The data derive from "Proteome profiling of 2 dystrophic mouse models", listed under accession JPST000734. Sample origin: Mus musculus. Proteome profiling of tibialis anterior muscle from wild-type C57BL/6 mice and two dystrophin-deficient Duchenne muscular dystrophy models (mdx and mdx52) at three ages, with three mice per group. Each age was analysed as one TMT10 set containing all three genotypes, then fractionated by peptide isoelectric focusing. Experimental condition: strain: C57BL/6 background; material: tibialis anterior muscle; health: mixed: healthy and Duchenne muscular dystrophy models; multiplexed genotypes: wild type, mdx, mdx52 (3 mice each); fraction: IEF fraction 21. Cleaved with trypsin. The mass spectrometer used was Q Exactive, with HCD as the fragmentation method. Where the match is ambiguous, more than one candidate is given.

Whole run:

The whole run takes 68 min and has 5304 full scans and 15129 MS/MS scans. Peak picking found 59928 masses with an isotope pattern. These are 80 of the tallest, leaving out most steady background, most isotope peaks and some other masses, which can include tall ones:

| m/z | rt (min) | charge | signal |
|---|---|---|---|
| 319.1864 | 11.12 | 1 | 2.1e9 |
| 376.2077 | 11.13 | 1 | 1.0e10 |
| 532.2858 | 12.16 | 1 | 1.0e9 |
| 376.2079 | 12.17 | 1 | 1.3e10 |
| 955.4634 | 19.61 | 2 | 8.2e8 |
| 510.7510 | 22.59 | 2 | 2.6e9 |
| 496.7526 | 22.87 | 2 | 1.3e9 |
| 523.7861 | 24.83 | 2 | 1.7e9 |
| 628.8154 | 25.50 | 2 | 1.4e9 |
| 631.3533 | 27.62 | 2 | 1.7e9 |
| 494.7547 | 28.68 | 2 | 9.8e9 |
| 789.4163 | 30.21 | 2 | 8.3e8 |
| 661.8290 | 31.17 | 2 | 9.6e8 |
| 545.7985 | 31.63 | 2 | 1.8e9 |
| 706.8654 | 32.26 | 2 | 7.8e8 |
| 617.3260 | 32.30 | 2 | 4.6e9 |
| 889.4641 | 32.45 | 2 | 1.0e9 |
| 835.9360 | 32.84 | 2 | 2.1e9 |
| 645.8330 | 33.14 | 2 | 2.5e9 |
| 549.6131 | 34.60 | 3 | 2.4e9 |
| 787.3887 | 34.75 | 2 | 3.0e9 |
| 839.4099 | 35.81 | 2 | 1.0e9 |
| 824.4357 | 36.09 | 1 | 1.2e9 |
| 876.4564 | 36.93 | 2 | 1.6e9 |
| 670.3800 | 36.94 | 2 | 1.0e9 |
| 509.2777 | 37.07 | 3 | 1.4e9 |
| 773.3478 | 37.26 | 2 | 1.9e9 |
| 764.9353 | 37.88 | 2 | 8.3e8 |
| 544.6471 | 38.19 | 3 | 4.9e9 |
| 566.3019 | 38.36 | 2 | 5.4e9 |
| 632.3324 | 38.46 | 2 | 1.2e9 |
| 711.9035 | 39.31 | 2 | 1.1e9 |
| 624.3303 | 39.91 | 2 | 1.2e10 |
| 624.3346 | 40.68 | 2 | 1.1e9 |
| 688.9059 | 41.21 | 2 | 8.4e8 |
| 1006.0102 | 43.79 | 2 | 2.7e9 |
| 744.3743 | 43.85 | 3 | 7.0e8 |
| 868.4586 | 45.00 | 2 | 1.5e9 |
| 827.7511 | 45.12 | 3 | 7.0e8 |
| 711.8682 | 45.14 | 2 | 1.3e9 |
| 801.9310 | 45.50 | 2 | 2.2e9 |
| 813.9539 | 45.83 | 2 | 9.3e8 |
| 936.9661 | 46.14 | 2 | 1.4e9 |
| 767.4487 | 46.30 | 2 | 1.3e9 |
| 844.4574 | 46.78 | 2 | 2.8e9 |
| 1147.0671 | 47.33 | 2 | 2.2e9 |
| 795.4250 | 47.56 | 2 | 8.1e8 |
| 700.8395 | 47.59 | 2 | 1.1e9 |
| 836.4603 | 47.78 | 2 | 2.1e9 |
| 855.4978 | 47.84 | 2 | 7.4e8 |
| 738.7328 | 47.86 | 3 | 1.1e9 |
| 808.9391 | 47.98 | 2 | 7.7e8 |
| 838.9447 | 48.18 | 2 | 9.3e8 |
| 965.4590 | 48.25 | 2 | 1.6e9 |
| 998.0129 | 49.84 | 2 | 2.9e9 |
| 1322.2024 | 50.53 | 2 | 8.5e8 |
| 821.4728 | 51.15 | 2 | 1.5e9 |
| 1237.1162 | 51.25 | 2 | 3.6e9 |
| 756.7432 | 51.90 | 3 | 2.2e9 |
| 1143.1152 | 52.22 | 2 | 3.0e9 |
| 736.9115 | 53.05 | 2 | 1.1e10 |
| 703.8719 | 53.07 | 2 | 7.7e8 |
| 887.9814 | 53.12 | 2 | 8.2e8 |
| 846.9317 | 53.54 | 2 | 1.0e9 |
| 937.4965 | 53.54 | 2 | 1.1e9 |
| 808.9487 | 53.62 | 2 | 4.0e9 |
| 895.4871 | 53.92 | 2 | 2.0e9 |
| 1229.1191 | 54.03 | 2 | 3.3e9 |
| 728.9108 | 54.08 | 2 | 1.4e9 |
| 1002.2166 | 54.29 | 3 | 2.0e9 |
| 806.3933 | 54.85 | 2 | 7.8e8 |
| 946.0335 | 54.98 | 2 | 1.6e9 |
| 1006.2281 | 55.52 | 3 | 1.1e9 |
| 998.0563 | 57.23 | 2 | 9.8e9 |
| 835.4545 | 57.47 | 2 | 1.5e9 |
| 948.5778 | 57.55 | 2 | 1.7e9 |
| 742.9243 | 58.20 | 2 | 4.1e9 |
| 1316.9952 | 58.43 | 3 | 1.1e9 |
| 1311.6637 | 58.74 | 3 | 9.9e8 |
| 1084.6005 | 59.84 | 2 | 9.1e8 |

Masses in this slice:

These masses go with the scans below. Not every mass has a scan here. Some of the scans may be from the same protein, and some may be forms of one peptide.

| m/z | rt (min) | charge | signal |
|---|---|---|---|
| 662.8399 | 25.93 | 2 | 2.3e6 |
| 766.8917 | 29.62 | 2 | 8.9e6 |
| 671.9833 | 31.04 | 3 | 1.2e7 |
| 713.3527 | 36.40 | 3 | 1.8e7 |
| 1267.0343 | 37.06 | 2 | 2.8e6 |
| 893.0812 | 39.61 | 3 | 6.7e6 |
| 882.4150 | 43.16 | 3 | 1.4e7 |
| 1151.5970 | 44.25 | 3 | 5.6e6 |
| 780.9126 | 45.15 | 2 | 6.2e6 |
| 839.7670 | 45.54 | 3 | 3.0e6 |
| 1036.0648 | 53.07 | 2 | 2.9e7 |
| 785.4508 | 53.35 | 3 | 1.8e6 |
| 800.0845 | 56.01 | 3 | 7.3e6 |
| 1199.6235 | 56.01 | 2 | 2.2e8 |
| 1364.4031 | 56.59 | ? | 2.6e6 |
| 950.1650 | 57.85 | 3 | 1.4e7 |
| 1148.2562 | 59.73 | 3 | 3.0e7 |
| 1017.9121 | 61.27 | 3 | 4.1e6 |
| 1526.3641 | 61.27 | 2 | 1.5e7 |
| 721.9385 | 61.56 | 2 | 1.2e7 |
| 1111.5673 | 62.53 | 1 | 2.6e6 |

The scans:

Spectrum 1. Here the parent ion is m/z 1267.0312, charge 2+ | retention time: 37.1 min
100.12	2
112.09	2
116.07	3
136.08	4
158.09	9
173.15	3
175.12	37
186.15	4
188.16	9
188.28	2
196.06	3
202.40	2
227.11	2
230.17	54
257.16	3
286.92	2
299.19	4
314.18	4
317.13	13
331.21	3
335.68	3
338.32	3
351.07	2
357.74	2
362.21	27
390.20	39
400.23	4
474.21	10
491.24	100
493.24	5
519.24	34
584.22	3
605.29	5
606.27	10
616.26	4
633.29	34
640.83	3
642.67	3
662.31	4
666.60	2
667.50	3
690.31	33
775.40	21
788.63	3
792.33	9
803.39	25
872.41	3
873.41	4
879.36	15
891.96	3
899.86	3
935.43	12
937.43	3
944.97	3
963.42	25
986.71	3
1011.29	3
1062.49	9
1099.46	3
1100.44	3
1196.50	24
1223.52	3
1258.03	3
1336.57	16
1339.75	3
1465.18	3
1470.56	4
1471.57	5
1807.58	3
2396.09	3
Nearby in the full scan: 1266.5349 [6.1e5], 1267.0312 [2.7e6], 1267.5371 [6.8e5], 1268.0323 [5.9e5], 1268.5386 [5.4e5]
Proposed sequence: (tmt)-C(cam)ENGLC(cam)VC(cam)NPGYSGEDC(cam)GVR via the M+1 peak
Match confidence: almost certain
Source protein: Tenascin XB (Tnxb, A0A5F8MPH8)
What each peak is: 175.12 y1, 331.21 y3, 491.24 y4, 606.27 y5, 792.33 y7, 879.36 y8, 1196.50 y11, 390.20 b1, 519.24 b2, 633.29 b3, 690.31 b4, 803.39 b5, 963.42 b6, 1062.49 b7, 1336.57 b9, 158.09 y1-NH3, 257.16 y2-NH3, 314.18 y3-NH3, 474.21 y4-NH3, 616.26 b3-NH3, 362.21 a1, 605.29 a3, 662.31 a4, 775.40 a5, 935.43 a6, 1258.03 prec-NH3++, 317.13 int(C(cam)GV), 112.09 Imm-R-NH3, 136.08 Imm-Y, 230.17 whole tag

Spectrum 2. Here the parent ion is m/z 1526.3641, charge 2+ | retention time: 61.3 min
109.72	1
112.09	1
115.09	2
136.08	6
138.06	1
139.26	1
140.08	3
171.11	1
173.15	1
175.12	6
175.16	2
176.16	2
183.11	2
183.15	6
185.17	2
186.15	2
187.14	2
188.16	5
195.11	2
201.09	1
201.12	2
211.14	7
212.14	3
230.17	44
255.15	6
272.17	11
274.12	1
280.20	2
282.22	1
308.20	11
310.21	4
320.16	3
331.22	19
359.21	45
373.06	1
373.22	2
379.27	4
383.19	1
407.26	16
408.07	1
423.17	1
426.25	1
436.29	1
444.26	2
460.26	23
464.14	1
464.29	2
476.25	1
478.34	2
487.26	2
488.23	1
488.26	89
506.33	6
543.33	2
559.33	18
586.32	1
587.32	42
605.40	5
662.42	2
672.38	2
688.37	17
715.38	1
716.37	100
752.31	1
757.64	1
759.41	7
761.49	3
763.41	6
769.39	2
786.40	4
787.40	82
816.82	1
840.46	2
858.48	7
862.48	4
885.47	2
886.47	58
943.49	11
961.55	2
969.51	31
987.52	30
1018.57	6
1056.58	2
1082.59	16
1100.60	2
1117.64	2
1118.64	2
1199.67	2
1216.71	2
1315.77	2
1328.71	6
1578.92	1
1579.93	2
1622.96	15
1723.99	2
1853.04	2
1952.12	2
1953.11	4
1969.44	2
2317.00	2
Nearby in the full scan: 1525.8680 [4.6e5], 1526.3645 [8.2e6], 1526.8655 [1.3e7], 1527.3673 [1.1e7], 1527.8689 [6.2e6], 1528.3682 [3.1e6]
Proposed sequence: (tmt)-EEVEAVTIVETPPLVVVGVVGYVATPR
Match confidence: almost certain
Source protein: Large ribosomal subunit protein uL3-like (Rpl3l, E9PWZ3)
What each peak is: 175.12 y1, 272.17 y2, 373.22 y3, 444.26 y4, 543.33 y5, 763.41 y7, 862.48 y8, 961.55 y9, 1018.57 y10, 1117.64 y11, 1216.71 y12, 1315.77 y13, 1622.96 y16, 1853.04 y18, 1952.12 y19, 359.21 b1, 488.26 b2, 587.32 b3, 716.37 b4, 787.40 b5, 886.47 b6, 987.52 b7, 1100.60 b8, 1199.67 b9, 1328.71 b10, 255.15 y2-NH3, 426.25 y4-H2O, 688.37 y6-H2O, 769.39 b5-H2O, 969.51 b7-H2O, 1082.59 b8-H2O, 331.22 a1, 460.26 a2, 559.33 a3, 759.41 a5, 858.48 a6, 171.11 int(AV), 183.11 int(VT-H2O), 183.15 int(PL-CO), 195.11 int(PP), 201.09 int(EA), 201.12 int(VT), 211.14 int(PL), 308.20 int(PPL), 310.21 int(PLV), 320.16 int(VGY), 407.26 int(PPLV), 506.33 int(PPLVV), 605.40 int(PPLVVV), 112.09 Imm-R-NH3, 136.08 Imm-Y, 230.17 whole tag, 1118.64 y11 M+1

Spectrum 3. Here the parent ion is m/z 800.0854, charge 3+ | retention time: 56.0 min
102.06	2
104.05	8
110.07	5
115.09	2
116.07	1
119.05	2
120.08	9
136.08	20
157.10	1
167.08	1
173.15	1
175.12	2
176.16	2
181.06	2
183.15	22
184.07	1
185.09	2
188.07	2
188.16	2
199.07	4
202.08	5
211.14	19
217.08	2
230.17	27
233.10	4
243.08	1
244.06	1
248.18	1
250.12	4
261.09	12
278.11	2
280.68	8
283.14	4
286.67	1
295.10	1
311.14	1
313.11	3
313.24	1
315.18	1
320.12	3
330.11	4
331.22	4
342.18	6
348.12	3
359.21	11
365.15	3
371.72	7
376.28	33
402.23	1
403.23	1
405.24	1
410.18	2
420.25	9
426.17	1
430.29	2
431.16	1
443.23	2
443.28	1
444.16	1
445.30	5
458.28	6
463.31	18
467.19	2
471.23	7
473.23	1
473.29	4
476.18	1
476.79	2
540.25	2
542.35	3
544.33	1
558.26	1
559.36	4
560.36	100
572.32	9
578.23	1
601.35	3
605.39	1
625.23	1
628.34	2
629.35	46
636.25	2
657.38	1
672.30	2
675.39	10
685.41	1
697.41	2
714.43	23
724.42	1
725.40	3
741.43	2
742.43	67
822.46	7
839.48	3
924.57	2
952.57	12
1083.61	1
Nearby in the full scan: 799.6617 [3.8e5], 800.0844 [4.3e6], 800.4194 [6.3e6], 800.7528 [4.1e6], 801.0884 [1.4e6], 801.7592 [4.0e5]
Proposed sequence: (tmt)-EVNGLPIMESNYFDPSK(tmt)
Match confidence: almost certain
Source protein: NADH dehydrogenase [ubiquinone] 1 beta subcomplex subunit 11, mitochondrial (Ndufb11, O09111)
What each peak is: 376.28 y1, 463.31 y2, 560.36 y3, 280.68 y3++, 675.39 y4, 822.46 y5, 359.21 b1, 458.28 b2, 572.32 b3, 629.35 b4, 742.43 b5, 839.48 b6, 952.57 b7, 1083.61 b8, 445.30 y2-H2O, 542.35 y3-H2O, 657.38 y4-H2O, 724.42 b5-H2O, 725.40 b5-NH3, 331.22 a1, 430.29 a2, 544.33 a3, 601.35 a4, 714.43 a5, 924.57 a7, 157.10 int(PS-CO), 167.08 int(PS-H2O), 183.15 int(LP-CO), 184.07 int(SN-H2O), 185.09 int(PS), 199.07 int(ES-H2O), 202.08 int(SN), 211.14 int(LP), 217.08 int(ES), 233.10 int(ME-CO), 243.08 int(ME-H2O), 250.12 int(NY-CO), 261.09 int(ME), 278.11 int(NY), 283.14 int(YF-CO), 311.14 int(YF), 330.11 int(MES-H2O), 342.18 int(PIM), 348.12 int(MES), 365.15 int(SNY), 426.17 int(YFD), 471.23 int(PIME), 558.26 int(PIMES), 672.30 int(PIMESN), 102.06 Imm-E, 104.05 Imm-M, 120.08 Imm-F, 136.08 Imm-Y, 230.17 whole tag

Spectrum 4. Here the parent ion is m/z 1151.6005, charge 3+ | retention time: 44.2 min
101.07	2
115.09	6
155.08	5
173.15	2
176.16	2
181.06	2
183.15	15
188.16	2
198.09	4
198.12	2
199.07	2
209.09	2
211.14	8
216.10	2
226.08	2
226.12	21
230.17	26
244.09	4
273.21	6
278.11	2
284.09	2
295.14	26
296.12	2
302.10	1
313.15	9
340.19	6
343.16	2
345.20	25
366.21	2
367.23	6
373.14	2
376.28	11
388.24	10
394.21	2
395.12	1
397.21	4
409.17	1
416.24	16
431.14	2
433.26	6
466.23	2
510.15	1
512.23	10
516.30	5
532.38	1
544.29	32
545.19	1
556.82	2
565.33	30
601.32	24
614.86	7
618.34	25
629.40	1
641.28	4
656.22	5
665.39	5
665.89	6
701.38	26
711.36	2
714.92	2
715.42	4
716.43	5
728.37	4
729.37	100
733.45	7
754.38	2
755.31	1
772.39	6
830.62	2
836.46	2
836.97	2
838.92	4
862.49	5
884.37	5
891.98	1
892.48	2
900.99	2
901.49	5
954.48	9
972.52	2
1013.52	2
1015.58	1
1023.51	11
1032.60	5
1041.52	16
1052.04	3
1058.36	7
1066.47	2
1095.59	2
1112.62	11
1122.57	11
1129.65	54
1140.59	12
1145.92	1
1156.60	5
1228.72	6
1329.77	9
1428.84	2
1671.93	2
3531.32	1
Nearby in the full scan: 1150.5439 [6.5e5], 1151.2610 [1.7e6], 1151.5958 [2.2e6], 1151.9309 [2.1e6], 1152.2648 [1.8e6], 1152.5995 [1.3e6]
Proposed sequence: (tmt)-DAQGQPQSVPIEGDENEVTVPGLESNRK(tmt) via the M+1 peak
Match confidence: almost certain
Source protein: Tenascin XB (Tnxb, A0A5F8MPH8)
What each peak is: 376.28 y1, 532.38 y2, 733.45 y4, 367.23 y4++, 862.49 y5, 1032.60 y7, 1129.65 y8, 565.33 y8++, 1228.72 y9, 614.86 y9++, 1329.77 y10, 665.39 y10++, 1428.84 y11, 714.92 y11++, 1671.93 y13, 836.46 y13++, 900.99 y14++, 1156.60 y19++, 345.20 b1, 416.24 b2, 544.29 b3, 601.32 b4, 729.37 b5, 954.48 b7, 1041.52 b8, 1140.59 b9, 629.40 y3-NH3, 716.43 y4-NH3, 1015.58 y7-NH3, 1112.62 y8-NH3, 556.82 y8-NH3++, 891.98 y14-H2O++, 711.36 b5-H2O, 1023.51 b8-H2O, 1122.57 b9-H2O, 388.24 a2, 516.30 a3, 701.38 a5, 1013.52 a8, 155.08 int(PG), 183.15 int(PI-CO), 198.09 int(QS-H2O), 198.12 int(QP-CO), 211.14 int(PI), 216.10 int(QS), 226.08 int(EN-H2O), 226.12 int(QP), 244.09 int(EN), 284.09 int(EGD-H2O), 295.14 int(PQS-H2O), 302.10 int(EGD), 313.15 int(PQS), 340.19 int(PIE), 343.16 int(NEV), 373.14 int(ENE), 397.21 int(PIEG), 431.14 int(EGDE), 512.23 int(PIEGD), 641.28 int(PIEGDE), 101.07 Imm-Q, 230.17 whole tag, 665.89 y10++ M+1, 715.42 y11++ M+1, 836.97 y13++ M+1, 892.48 y14-H2O++ M+1, 901.49 y14++ M+1

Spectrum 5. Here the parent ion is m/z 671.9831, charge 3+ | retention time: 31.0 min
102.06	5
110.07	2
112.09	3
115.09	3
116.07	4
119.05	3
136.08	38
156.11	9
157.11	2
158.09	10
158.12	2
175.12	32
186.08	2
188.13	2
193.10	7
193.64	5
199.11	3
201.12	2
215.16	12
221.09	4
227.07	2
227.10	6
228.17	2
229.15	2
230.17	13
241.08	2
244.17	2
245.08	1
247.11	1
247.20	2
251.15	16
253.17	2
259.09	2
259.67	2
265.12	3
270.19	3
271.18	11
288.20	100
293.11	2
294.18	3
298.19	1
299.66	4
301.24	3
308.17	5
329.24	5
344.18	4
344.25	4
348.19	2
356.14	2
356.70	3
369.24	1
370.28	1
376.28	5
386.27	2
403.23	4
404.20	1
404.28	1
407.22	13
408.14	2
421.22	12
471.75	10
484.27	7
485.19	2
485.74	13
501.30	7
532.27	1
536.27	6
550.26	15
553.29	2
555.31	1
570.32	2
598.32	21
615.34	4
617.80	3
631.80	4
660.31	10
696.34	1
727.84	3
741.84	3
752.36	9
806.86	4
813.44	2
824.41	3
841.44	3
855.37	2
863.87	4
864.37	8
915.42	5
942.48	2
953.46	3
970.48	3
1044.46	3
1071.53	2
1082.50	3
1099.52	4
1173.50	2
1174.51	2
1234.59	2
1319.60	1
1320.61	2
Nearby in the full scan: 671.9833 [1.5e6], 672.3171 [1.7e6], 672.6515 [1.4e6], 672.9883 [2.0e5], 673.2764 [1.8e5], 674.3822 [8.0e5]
Proposed sequence: (tmt)-RDNPEEEYGYEDLR
Match confidence: almost certain
Source protein: HBS1-like protein (Hbs1l, Q69ZS7)
What each peak is: 175.12 y1, 288.20 y2, 403.23 y3, 532.27 y4, 752.36 y6, 915.42 y7, 1044.46 y8, 1173.50 y9, 386.27 b1, 193.64 b1++, 501.30 b2, 251.15 b2++, 615.34 b3, 308.17 b3++, 356.70 b4++, 841.44 b5, 421.22 b5++, 970.48 b6, 485.74 b6++, 1099.52 b7, 550.26 b7++, 631.80 b8++, 1319.60 b9, 660.31 b9++, 741.84 b10++, 863.87 b12++, 157.11 y1-H2O, 158.09 y1-NH3, 270.19 y2-H2O, 271.18 y2-NH3, 484.27 b2-NH3, 598.32 b3-NH3, 299.66 b3-NH3++, 348.19 b4-NH3++, 824.41 b5-NH3, 953.46 b6-NH3, 1082.50 b7-NH3, 855.37 b12-NH3++, 813.44 a5, 942.48 a6, 1071.53 a7, 193.10 int(YG-CO), 199.11 int(PE-CO), 221.09 int(YG), 227.07 int(ED-H2O), 227.10 int(PE), 241.08 int(EE-H2O), 245.08 int(ED), 259.09 int(EE), 265.12 int(EY-CO), 293.11 int(EY), 356.14 int(PEE), 408.14 int(YED), 485.19 int(PEEE), 102.06 Imm-E, 112.09 Imm-R-NH3, 136.08 Imm-Y, 230.17 whole tag, 864.37 b12++ M+1, 1174.51 y9 M+1, 1320.61 b9 M+1

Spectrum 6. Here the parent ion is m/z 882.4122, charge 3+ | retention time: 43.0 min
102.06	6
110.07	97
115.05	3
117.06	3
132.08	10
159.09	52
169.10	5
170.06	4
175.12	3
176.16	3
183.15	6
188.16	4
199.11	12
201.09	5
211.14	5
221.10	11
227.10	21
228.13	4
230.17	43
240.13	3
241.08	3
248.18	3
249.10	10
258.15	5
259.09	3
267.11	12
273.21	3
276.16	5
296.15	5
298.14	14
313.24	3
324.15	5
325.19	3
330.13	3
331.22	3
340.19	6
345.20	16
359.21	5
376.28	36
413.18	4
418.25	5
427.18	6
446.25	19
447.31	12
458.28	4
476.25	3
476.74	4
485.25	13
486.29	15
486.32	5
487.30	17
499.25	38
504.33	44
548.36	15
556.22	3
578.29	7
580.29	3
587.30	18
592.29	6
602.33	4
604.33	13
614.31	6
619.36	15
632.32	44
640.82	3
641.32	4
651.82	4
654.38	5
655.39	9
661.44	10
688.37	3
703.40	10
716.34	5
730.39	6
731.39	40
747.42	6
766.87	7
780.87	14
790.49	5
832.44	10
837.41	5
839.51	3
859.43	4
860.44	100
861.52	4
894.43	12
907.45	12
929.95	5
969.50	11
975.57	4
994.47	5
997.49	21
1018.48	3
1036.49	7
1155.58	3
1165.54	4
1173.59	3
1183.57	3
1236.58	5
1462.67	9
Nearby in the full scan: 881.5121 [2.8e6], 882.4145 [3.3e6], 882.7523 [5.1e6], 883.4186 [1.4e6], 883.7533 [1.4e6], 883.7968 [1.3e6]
Proposed sequence: (tmt)-DTWVEHWPEAEEC(cam)QDQK(tmt)
Match confidence: highly likely
Source protein: Complement C3 (C3, P01027)
What each peak is: 376.28 y1, 504.33 y2, 619.36 y3, 747.42 y4, 907.45 y5, 1036.49 y6, 1165.54 y7, 1236.58 y8, 1462.67 y10, 345.20 b1, 446.25 b2, 632.32 b3, 731.39 b4, 860.44 b5, 997.49 b6, 499.25 b6++, 1183.57 b7, 592.29 b7++, 640.82 b8++, 486.32 y2-H2O, 602.33 y3-NH3, 730.39 y4-NH3, 1018.48 y6-H2O, 614.31 b3-H2O, 418.25 a2, 604.33 a3, 703.40 a4, 832.44 a5, 969.50 a6, 1155.58 a7, 199.11 int(PE-CO), 201.09 int(EA), 227.10 int(PE), 241.08 int(EE-H2O), 249.10 int(EH-H2O), 259.09 int(EE), 267.11 int(EH), 296.15 int(HW-CO), 298.14 int(PEA), 324.15 int(HW), 330.13 int(EAE), 413.18 int(WPE), 427.18 int(PEAE), 556.22 int(PEAEE), 102.06 Imm-E, 110.07 Imm-H, 159.09 Imm-W, 230.17 whole tag, 641.32 b8++ M+1

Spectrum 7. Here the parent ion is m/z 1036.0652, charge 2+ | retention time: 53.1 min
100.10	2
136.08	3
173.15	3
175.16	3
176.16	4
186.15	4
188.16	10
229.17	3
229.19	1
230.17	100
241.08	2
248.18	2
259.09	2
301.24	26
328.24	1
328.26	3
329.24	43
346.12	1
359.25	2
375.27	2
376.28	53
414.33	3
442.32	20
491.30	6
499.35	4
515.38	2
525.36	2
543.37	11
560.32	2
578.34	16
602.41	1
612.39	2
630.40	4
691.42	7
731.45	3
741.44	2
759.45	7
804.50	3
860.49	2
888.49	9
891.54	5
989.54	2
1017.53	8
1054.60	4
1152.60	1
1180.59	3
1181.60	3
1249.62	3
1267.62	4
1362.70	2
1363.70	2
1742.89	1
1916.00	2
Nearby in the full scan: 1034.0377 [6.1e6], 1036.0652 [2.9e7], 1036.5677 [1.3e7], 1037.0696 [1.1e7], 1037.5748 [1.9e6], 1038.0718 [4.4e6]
Proposed sequence: (tmt)-VLTSEEEYSLLSDK(tmt)
Match confidence: almost certain
Source protein: Protein Niban 1 (Niban1, Q3UW53)
What each peak is: 376.28 y1, 491.30 y2, 578.34 y3, 691.42 y4, 804.50 y5, 891.54 y6, 1054.60 y7, 1742.89 y13, 329.24 b1, 442.32 b2, 543.37 b3, 630.40 b4, 759.45 b5, 888.49 b6, 1017.53 b7, 1180.59 b8, 1267.62 b9, 359.25 y1-NH3, 560.32 y3-H2O, 525.36 b3-H2O, 612.39 b4-H2O, 741.44 b5-H2O, 1249.62 b9-H2O, 1362.70 b10-H2O, 301.24 a1, 414.33 a2, 515.38 a3, 602.41 a4, 731.45 a5, 860.49 a6, 989.54 a7, 1152.60 a8, 241.08 int(EE-H2O), 259.09 int(EE), 346.12 int(SEE), 136.08 Imm-Y, 230.17 whole tag, 1181.60 b8 M+1, 1363.70 b10-H2O M+1

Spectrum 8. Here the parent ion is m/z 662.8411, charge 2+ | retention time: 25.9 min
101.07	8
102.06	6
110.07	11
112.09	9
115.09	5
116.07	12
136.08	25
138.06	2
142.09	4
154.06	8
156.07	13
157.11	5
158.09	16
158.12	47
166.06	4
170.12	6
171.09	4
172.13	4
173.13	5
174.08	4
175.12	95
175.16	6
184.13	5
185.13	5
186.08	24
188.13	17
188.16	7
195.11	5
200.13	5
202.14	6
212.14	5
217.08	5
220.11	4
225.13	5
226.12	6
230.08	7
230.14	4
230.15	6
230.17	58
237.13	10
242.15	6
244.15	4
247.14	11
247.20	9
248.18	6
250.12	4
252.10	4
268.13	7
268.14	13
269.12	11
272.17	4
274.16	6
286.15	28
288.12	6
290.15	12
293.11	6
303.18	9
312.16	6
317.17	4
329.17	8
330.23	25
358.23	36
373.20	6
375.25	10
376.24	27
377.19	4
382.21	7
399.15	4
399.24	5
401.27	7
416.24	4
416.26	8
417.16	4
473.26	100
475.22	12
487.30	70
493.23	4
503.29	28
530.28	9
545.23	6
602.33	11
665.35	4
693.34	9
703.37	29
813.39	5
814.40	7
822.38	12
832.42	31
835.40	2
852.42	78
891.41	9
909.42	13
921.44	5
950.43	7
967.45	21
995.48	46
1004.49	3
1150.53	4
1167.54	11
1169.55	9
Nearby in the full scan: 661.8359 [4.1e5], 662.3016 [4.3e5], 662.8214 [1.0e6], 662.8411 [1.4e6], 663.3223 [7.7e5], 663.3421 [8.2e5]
Proposed sequence: (tmt)-QN(deam)GYESLQR
Match confidence: almost certain
Source protein: Cytokine receptor-like factor 3 (Crlf3, Q9Z2L7)
What each peak is: 175.12 y1, 303.18 y2, 416.26 y3, 503.29 y4, 852.42 y7, 967.45 y8, 358.23 b1, 473.26 b2, 530.28 b3, 693.34 b4, 822.38 b5, 909.42 b6, 157.11 y1-H2O, 158.09 y1-NH3, 286.15 y2-NH3, 399.24 y3-NH3, 835.40 y7-NH3, 950.43 y8-NH3, 475.22 y8-H2O++, 891.41 b6-H2O, 1004.49 b7-H2O, 330.23 a1, 665.35 a4, 217.08 int(ES), 242.15 int(LQ), 293.11 int(YE), 493.23 int(YESL), 101.07 Imm-Q, 102.06 Imm-E, 112.09 Imm-R-NH3, 136.08 Imm-Y, 230.17 whole tag

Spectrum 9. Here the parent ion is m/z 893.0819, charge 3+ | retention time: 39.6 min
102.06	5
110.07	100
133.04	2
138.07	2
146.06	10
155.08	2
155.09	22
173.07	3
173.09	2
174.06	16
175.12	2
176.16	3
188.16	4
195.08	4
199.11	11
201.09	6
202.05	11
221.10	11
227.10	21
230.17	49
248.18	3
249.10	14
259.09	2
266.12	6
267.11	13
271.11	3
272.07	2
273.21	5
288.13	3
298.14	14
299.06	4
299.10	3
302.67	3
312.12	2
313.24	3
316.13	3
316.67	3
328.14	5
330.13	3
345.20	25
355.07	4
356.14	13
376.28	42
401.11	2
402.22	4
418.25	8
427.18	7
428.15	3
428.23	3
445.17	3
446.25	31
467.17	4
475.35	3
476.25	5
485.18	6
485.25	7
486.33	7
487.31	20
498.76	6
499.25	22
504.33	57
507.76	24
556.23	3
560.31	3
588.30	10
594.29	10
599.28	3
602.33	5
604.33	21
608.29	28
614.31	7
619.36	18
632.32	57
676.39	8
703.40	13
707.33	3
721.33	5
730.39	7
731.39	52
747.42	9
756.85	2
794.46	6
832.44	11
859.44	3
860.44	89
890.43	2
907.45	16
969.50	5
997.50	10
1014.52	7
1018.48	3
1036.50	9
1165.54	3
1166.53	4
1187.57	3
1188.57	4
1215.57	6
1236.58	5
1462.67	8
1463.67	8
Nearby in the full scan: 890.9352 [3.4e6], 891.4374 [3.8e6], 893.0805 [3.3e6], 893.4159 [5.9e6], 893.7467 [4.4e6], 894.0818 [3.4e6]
Compared with scan 6, the neutral mass is about 32.01 Da heavier. Shared peaks include that scan's y2, y3, y4, y5, y6, y7, y8 and y10. Moved by the same mass, divided by the ion's charge: that scan's b7 to 1215.57, b7++ to 608.29.
Proposed sequence: (tmt)-DTWVEHW(diox)PEAEEC(cam)QDQK(tmt)
Match confidence: highly likely
Source protein: Complement C3 (C3, P01027)
What each peak is: 376.28 y1, 504.33 y2, 619.36 y3, 747.42 y4, 907.45 y5, 1036.50 y6, 1165.54 y7, 1236.58 y8, 1462.67 y10, 345.20 b1, 446.25 b2, 632.32 b3, 731.39 b4, 860.44 b5, 997.50 b6, 499.25 b6++, 1215.57 b7, 608.29 b7++, 721.33 b9++, 756.85 b10++, 486.33 y2-H2O, 487.31 y2-NH3, 602.33 y3-NH3, 730.39 y4-NH3, 890.43 y5-NH3, 1018.48 y6-H2O, 428.23 b2-H2O, 614.31 b3-H2O, 599.28 b7-H2O++, 418.25 a2, 604.33 a3, 703.40 a4, 832.44 a5, 969.50 a6, 1187.57 a7, 173.09 int(EA-CO), 199.11 int(PE-CO), 201.09 int(EA), 227.10 int(PE), 249.10 int(EH-H2O), 259.09 int(EE), 267.11 int(EH), 288.13 int(TW), 298.14 int(PEA), 312.12 int(EAE-H2O), 316.13 int(W(diox)P), 328.14 int(HW(diox)-CO), 330.13 int(EAE), 356.14 int(HW(diox)), 427.18 int(PEAE), 445.17 int(W(diox)PE), 467.17 int(EHW(diox)-H2O), 485.18 int(EHW(diox)), 556.23 int(PEAEE), 102.06 Imm-E, 110.07 Imm-H, 133.04 Imm-C(cam), 230.17 whole tag, 1166.53 y7 M+1, 1188.57 a7 M+1, 1463.67 y10 M+1

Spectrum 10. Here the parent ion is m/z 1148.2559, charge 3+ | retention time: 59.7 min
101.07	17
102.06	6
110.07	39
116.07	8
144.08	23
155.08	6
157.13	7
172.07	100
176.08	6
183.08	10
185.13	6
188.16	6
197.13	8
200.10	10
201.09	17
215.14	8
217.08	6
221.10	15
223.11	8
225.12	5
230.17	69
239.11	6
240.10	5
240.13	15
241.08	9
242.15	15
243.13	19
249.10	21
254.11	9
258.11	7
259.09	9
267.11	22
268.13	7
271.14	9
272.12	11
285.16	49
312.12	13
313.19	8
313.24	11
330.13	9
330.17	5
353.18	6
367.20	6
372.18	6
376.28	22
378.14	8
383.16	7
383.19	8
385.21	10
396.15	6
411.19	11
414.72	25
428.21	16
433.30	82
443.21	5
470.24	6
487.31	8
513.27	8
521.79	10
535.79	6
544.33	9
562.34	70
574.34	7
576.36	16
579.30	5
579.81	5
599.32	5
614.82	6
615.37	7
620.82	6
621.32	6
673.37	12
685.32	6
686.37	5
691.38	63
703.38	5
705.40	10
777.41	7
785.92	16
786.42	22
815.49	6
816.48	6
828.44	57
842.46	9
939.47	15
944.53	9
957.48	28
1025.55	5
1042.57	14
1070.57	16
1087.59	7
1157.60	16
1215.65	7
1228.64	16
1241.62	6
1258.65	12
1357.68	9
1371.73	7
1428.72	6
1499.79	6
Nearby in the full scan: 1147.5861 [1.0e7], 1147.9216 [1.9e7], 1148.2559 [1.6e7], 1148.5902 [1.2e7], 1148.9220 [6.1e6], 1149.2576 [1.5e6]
Proposed sequence: (tmt)-NISFAC(cam)NPGFFLNGTSSSK(tmt)C(cam)TEEGK(tmt) via the M+3 peak
Match confidence: about even
Other possibilities: (tmt)-NISFAC(cam)NPGFFLN(deam)GTSSSK(tmt)C(cam)TEEGK(tmt) via the M+2 peak - less likely
A deamidated peptide is hard to tell from a heavier isotope of the unmodified one.
Source protein: Beta-2-glycoprotein 1 (Apoh, Q01339), if the peptide is right
What each peak is (first sequence): 376.28 y1, 433.30 y2, 562.34 y3, 691.38 y4, 785.92 y10++, 544.33 b3, 673.37 y4-H2O, 102.06 Imm-E, 230.17 whole tag, 786.42 y10++ M+1

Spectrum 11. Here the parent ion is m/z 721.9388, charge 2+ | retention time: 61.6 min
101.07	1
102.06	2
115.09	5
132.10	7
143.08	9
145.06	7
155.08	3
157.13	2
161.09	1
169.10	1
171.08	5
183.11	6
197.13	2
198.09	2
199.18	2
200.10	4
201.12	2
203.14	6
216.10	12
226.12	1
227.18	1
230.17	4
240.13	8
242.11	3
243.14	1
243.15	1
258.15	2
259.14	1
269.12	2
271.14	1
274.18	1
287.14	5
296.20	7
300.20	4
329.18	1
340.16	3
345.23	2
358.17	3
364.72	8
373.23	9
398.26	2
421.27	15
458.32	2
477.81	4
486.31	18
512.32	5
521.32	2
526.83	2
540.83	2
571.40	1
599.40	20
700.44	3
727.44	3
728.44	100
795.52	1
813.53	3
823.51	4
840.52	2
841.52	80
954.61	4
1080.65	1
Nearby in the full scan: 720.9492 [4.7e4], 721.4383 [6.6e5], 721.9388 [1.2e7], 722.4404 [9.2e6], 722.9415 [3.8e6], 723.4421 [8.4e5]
Proposed sequence: (tmt)-E(me)LIEIISGAAAL
Match confidence: highly likely
Source protein: ATP synthase F(1) complex subunit gamma, mitochondrial (Atp5f1c, Q91VR2)
What each peak is: 132.10 y1, 203.14 y2, 274.18 y3, 373.23 b1, 486.31 b2, 599.40 b3, 728.44 b4, 841.52 b5, 954.61 b6, 823.51 b5-H2O, 1080.65 b8-H2O, 345.23 a1, 458.32 a2, 571.40 a3, 700.44 a4, 813.53 a5, 115.09 int(AA-CO), 143.08 int(AA), 145.06 int(SG), 183.11 int(IS-H2O), 198.09 int(SGA-H2O), 199.18 int(LI-CO), 200.10 int(GAA), 201.12 int(IS), 216.10 int(SGA), 227.18 int(LI), 240.13 int(ISG-H2O), 243.14 int(IE), 258.15 int(ISG), 271.14 int(GAAA), 287.14 int(SGAA), 329.18 int(ISGA), 102.06 Imm-E, 230.17 whole tag

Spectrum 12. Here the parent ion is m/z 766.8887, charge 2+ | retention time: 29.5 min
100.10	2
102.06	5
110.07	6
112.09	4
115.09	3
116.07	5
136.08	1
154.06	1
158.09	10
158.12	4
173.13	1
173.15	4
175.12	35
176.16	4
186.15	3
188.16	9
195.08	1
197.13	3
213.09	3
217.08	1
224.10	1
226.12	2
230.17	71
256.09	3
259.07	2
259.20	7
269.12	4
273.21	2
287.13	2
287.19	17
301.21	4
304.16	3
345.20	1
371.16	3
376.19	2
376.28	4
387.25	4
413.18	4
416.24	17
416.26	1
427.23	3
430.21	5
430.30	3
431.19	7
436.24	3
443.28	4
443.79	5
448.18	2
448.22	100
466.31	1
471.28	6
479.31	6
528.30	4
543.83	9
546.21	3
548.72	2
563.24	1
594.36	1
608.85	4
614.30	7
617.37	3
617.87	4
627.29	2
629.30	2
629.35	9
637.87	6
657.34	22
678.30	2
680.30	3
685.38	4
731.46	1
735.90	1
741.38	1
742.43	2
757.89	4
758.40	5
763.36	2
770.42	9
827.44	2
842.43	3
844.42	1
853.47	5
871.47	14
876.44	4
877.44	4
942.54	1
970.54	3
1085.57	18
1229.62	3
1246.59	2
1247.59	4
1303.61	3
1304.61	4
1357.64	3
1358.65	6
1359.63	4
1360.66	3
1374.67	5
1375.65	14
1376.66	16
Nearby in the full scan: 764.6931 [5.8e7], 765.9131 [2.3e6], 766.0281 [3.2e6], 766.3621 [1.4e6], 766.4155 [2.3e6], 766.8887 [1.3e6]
Proposed sequence: (tmt)-GPSGELTVDGSER
Match confidence: highly likely
Source protein: Tenascin XB (Tnxb, A0A5F8MPH8)
What each peak is: 175.12 y1, 304.16 y2, 448.22 y4, 563.24 y5, 763.36 y7, 876.44 y8, 1246.59 y12, 287.19 b1, 471.28 b3, 528.30 b4, 657.34 b5, 770.42 b6, 871.47 b7, 970.54 b8, 1085.57 b9, 1229.62 b11, 158.09 y1-NH3, 287.13 y2-NH3, 430.21 y4-H2O, 431.19 y4-NH3, 546.21 y5-NH3, 853.47 b7-H2O, 259.20 a1, 443.28 a3, 629.35 a5, 742.43 a6, 942.54 a8, 757.89 prec-H2O++, 217.08 int(SE), 371.16 int(PSGE), 102.06 Imm-E, 112.09 Imm-R-NH3, 230.17 whole tag, 877.44 y8 M+1

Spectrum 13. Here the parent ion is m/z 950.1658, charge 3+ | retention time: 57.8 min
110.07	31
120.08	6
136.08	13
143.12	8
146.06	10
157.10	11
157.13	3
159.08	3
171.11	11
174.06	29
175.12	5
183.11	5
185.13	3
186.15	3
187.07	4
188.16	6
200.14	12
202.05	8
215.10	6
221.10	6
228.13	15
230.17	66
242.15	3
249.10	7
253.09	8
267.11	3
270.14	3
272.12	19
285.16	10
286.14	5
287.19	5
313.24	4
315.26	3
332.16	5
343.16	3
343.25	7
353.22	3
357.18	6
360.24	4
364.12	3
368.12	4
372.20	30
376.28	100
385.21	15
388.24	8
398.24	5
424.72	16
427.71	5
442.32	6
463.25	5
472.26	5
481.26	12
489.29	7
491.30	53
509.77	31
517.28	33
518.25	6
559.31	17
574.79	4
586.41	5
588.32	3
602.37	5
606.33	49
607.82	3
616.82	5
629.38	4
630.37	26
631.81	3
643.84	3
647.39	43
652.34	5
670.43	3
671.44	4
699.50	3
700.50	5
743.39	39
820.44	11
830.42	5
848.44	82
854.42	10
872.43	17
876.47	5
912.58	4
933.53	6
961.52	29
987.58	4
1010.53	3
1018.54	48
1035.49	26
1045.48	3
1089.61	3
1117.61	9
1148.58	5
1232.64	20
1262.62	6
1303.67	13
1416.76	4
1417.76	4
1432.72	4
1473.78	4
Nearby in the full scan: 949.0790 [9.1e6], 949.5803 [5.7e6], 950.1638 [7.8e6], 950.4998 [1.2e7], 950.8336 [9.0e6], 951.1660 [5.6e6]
Proposed sequence: (tmt)-GTELW(diox)LGVDALGLNIYEHDDK(tmt)
Match confidence: highly likely
Source protein: Radixin (Rdx, P26043)
What each peak is: 376.28 y1, 491.30 y2, 606.33 y3, 743.39 y4, 372.20 y4++, 872.43 y5, 1035.49 y6, 518.25 y6++, 1148.58 y7, 574.79 y7++, 1262.62 y8, 631.81 y8++, 1432.72 y10, 287.19 b1, 388.24 b2, 517.28 b3, 630.37 b4, 848.44 b5, 961.52 b6, 1018.54 b7, 1117.61 b8, 1232.64 b9, 1303.67 b10, 1416.76 b11, 1473.78 b12, 588.32 y3-H2O, 854.42 y5-H2O, 427.71 y5-H2O++, 830.42 b5-H2O, 360.24 a2, 489.29 a3, 602.37 a4, 820.44 a5, 933.53 a6, 1089.61 a8, 143.12 int(LG-CO), 157.10 int(GV), 157.13 int(AL-CO), 159.08 int(DA-CO), 171.11 int(LG), 185.13 int(AL), 187.07 int(DA), 200.14 int(LN-CO), 215.10 int(VD), 228.13 int(LN), 242.15 int(ALG), 249.10 int(EH-H2O), 253.09 int(HD), 267.11 int(EH), 272.12 int(GVD), 285.16 int(GLN), 286.14 int(VDA), 332.16 int(LW(diox)), 343.16 int(GVDA), 357.18 int(DALG), 368.12 int(HDD), 385.21 int(LGVD), 398.24 int(LGLN), 110.07 Imm-H, 136.08 Imm-Y, 230.17 whole tag, 1417.76 b11 M+1

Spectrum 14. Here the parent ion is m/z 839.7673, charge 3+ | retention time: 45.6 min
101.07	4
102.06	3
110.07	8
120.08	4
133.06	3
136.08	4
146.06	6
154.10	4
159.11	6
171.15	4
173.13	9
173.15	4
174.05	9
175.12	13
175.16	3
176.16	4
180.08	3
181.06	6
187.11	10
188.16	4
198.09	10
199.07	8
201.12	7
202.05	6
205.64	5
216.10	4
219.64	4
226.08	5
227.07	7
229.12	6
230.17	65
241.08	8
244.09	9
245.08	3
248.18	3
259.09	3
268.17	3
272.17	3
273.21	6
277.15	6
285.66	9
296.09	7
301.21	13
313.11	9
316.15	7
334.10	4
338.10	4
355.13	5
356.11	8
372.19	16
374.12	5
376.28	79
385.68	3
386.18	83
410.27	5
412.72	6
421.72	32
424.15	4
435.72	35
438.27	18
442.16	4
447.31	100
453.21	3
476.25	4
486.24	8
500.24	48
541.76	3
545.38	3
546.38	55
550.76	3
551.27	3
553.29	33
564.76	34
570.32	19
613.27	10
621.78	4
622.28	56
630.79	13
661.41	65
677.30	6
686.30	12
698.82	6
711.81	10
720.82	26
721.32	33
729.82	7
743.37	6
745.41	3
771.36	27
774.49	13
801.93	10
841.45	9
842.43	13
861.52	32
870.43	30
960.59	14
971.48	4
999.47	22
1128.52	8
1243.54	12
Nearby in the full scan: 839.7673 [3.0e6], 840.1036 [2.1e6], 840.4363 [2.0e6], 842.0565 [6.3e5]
Proposed sequence: (tmt)-AHDW(diox)VEEDQSVVSIDVAK(tmt)
Match confidence: highly likely
Source protein: Protein Noxp20 (Fam114a1, Q9D281)
What each peak is: 376.28 y1, 447.31 y2, 546.38 y3, 661.41 y4, 774.49 y5, 861.52 y6, 960.59 y7, 301.21 b1, 438.27 b2, 219.64 b2++, 553.29 b3, 277.15 b3++, 771.36 b4, 386.18 b4++, 870.43 b5, 435.72 b5++, 999.47 b6, 500.24 b6++, 1128.52 b7, 564.76 b7++, 1243.54 b8, 622.28 b8++, 686.30 b9++, 729.82 b10++, 613.27 b8-H2O++, 677.30 b9-H2O++, 720.82 b10-H2O++, 273.21 a1, 410.27 a2, 743.37 a4, 842.43 a5, 971.48 a6, 159.11 int(SV-CO), 173.13 int(SI-CO), 187.11 int(SV), 198.09 int(QS-H2O), 201.12 int(SI), 216.10 int(QS), 227.07 int(ED-H2O), 229.12 int(VE), 241.08 int(EE-H2O), 244.09 int(DQ), 245.08 int(ED), 259.09 int(EE), 316.15 int(SID), 334.10 int(DW(diox)), 356.11 int(EED-H2O), 374.12 int(EED), 101.07 Imm-Q, 102.06 Imm-E, 110.07 Imm-H, 230.17 whole tag, 721.32 b10-H2O++ M+1

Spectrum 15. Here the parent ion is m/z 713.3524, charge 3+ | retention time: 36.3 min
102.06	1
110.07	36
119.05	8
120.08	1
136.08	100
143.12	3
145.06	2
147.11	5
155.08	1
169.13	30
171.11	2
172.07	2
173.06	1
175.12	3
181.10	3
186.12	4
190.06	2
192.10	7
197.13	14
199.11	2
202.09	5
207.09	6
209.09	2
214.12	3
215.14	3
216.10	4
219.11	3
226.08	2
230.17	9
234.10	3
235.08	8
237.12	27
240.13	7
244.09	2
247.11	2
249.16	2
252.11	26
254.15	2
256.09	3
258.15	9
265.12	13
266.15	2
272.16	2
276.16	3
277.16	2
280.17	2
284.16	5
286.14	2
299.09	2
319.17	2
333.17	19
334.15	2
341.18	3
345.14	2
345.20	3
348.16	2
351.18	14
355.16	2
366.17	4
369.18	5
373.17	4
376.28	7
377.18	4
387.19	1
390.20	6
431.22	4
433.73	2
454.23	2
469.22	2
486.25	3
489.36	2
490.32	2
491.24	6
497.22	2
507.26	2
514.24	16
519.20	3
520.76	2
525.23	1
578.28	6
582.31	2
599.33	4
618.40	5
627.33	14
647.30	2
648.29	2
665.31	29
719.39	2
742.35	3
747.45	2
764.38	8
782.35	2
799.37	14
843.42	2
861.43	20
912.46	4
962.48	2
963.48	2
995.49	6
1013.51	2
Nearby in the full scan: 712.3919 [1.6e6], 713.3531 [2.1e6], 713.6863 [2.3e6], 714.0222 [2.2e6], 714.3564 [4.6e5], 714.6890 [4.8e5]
Proposed sequence: none found

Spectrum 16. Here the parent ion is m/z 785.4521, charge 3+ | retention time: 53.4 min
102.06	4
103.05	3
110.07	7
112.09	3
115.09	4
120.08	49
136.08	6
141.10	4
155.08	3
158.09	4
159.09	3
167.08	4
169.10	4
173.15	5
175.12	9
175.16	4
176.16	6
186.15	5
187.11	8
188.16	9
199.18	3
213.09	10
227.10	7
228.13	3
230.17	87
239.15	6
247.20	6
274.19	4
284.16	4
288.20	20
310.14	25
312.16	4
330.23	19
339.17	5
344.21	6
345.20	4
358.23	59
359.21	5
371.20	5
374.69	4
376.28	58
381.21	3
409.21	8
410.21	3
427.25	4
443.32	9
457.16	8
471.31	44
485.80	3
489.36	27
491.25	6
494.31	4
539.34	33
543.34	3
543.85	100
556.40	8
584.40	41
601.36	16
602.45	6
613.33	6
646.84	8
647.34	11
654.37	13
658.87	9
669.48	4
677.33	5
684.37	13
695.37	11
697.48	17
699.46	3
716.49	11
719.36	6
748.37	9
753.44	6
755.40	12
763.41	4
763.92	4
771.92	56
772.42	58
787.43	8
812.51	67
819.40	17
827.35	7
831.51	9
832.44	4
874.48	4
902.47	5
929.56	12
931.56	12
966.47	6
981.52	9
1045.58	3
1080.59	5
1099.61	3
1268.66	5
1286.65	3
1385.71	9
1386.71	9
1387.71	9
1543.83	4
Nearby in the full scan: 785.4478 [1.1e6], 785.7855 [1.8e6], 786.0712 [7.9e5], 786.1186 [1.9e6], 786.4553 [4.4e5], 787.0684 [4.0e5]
Proposed sequence: (tmt)-QLLIDPEDDVRDNILK(tmt)
Match confidence: almost certain
Source protein: Cadherin-2 (Cdh2, P15116) (or a close relative)
What each peak is: 376.28 y1, 489.36 y2, 602.45 y3, 716.49 y4, 831.51 y5, 494.31 y6++, 543.85 y7++, 601.36 y8++, 658.87 y9++, 771.92 y11++, 358.23 b1, 471.31 b2, 584.40 b3, 697.48 b4, 812.51 b5, 1268.66 b9, 699.46 y4-NH3, 485.80 y6-NH3++, 763.41 y11-NH3++, 981.52 b15-NH3++, 330.23 a1, 443.32 a2, 556.40 a3, 669.48 a4, 213.09 int(DP), 227.10 int(PE), 228.13 int(NI), 371.20 int(DVR), 457.16 int(DPED), 102.06 Imm-E, 112.09 Imm-R-NH3, 230.17 whole tag, 763.92 y11-NH3++ M+1, 772.42 y11++ M+1

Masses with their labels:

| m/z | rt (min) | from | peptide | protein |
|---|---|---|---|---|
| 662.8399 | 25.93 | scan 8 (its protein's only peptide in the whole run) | (tmt)-QN(deam)GYESLQR | Crlf3 (rests on one peptide) |
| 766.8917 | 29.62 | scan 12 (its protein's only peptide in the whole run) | (tmt)-GPSGELTVDGSER | Tnxb (rests on one peptide) |
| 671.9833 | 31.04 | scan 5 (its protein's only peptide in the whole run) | (tmt)-RDNPEEEYGYEDLR | Hbs1l (rests on one peptide) |
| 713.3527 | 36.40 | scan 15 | unassigned | - |
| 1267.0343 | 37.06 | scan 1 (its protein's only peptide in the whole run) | (tmt)-C(cam)ENGLC(cam)VC(cam)NPGYSGEDC(cam)GVR via the M+1 peak | Tnxb (rests on one peptide) |
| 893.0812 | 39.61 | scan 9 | (tmt)-DTWVEHW(diox)PEAEEC(cam)QDQK(tmt) | C3 |
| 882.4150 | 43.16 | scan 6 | (tmt)-DTWVEHWPEAEEC(cam)QDQK(tmt) | C3 |
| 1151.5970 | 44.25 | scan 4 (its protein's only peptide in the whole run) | (tmt)-DAQGQPQSVPIEGDENEVTVPGLESNRK(tmt) via the M+1 peak | Tnxb (rests on one peptide) |
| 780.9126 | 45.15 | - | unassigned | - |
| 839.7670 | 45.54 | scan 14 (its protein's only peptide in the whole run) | (tmt)-AHDW(diox)VEEDQSVVSIDVAK(tmt) | Fam114a1 (rests on one peptide) |
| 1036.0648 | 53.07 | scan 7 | (tmt)-VLTSEEEYSLLSDK(tmt) | Niban1 |
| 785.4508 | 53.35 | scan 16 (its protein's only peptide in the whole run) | (tmt)-QLLIDPEDDVRDNILK(tmt) | Cdh2 (or a close relative) (rests on one peptide) |
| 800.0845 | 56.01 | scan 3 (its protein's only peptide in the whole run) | (tmt)-EVNGLPIMESNYFDPSK(tmt) | Ndufb11 (rests on one peptide) |
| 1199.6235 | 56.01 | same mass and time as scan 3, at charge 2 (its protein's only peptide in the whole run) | (tmt)-EVNGLPIMESNYFDPSK(tmt) | Ndufb11 (rests on one peptide) |
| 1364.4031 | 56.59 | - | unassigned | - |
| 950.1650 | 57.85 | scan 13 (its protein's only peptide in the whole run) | (tmt)-GTELW(diox)LGVDALGLNIYEHDDK(tmt) | Rdx (rests on one peptide) |
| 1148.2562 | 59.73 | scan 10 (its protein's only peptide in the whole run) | (tmt)-NISFAC(cam)NPGFFLNGTSSSK(tmt)C(cam)TEEGK(tmt) via the M+3 peak (uncertain) | Apoh, if the peptide is right (rests on one peptide) |
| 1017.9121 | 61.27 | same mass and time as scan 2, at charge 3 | (tmt)-EEVEAVTIVETPPLVVVGVVGYVATPR | Rpl3l |
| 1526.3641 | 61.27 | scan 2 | (tmt)-EEVEAVTIVETPPLVVVGVVGYVATPR | Rpl3l |
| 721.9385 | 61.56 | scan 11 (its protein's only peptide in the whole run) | (tmt)-E(me)LIEIISGAAAL | Atp5f1c (rests on one peptide) |
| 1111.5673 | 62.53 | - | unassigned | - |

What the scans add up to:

- Scans 1, 4 and 12: 3 peptides of Tenascin XB (Tnxb, A0A5F8MPH8). These scans cover residues 277-296, 1103-1115 and 1520-1547 of its 4356 residues.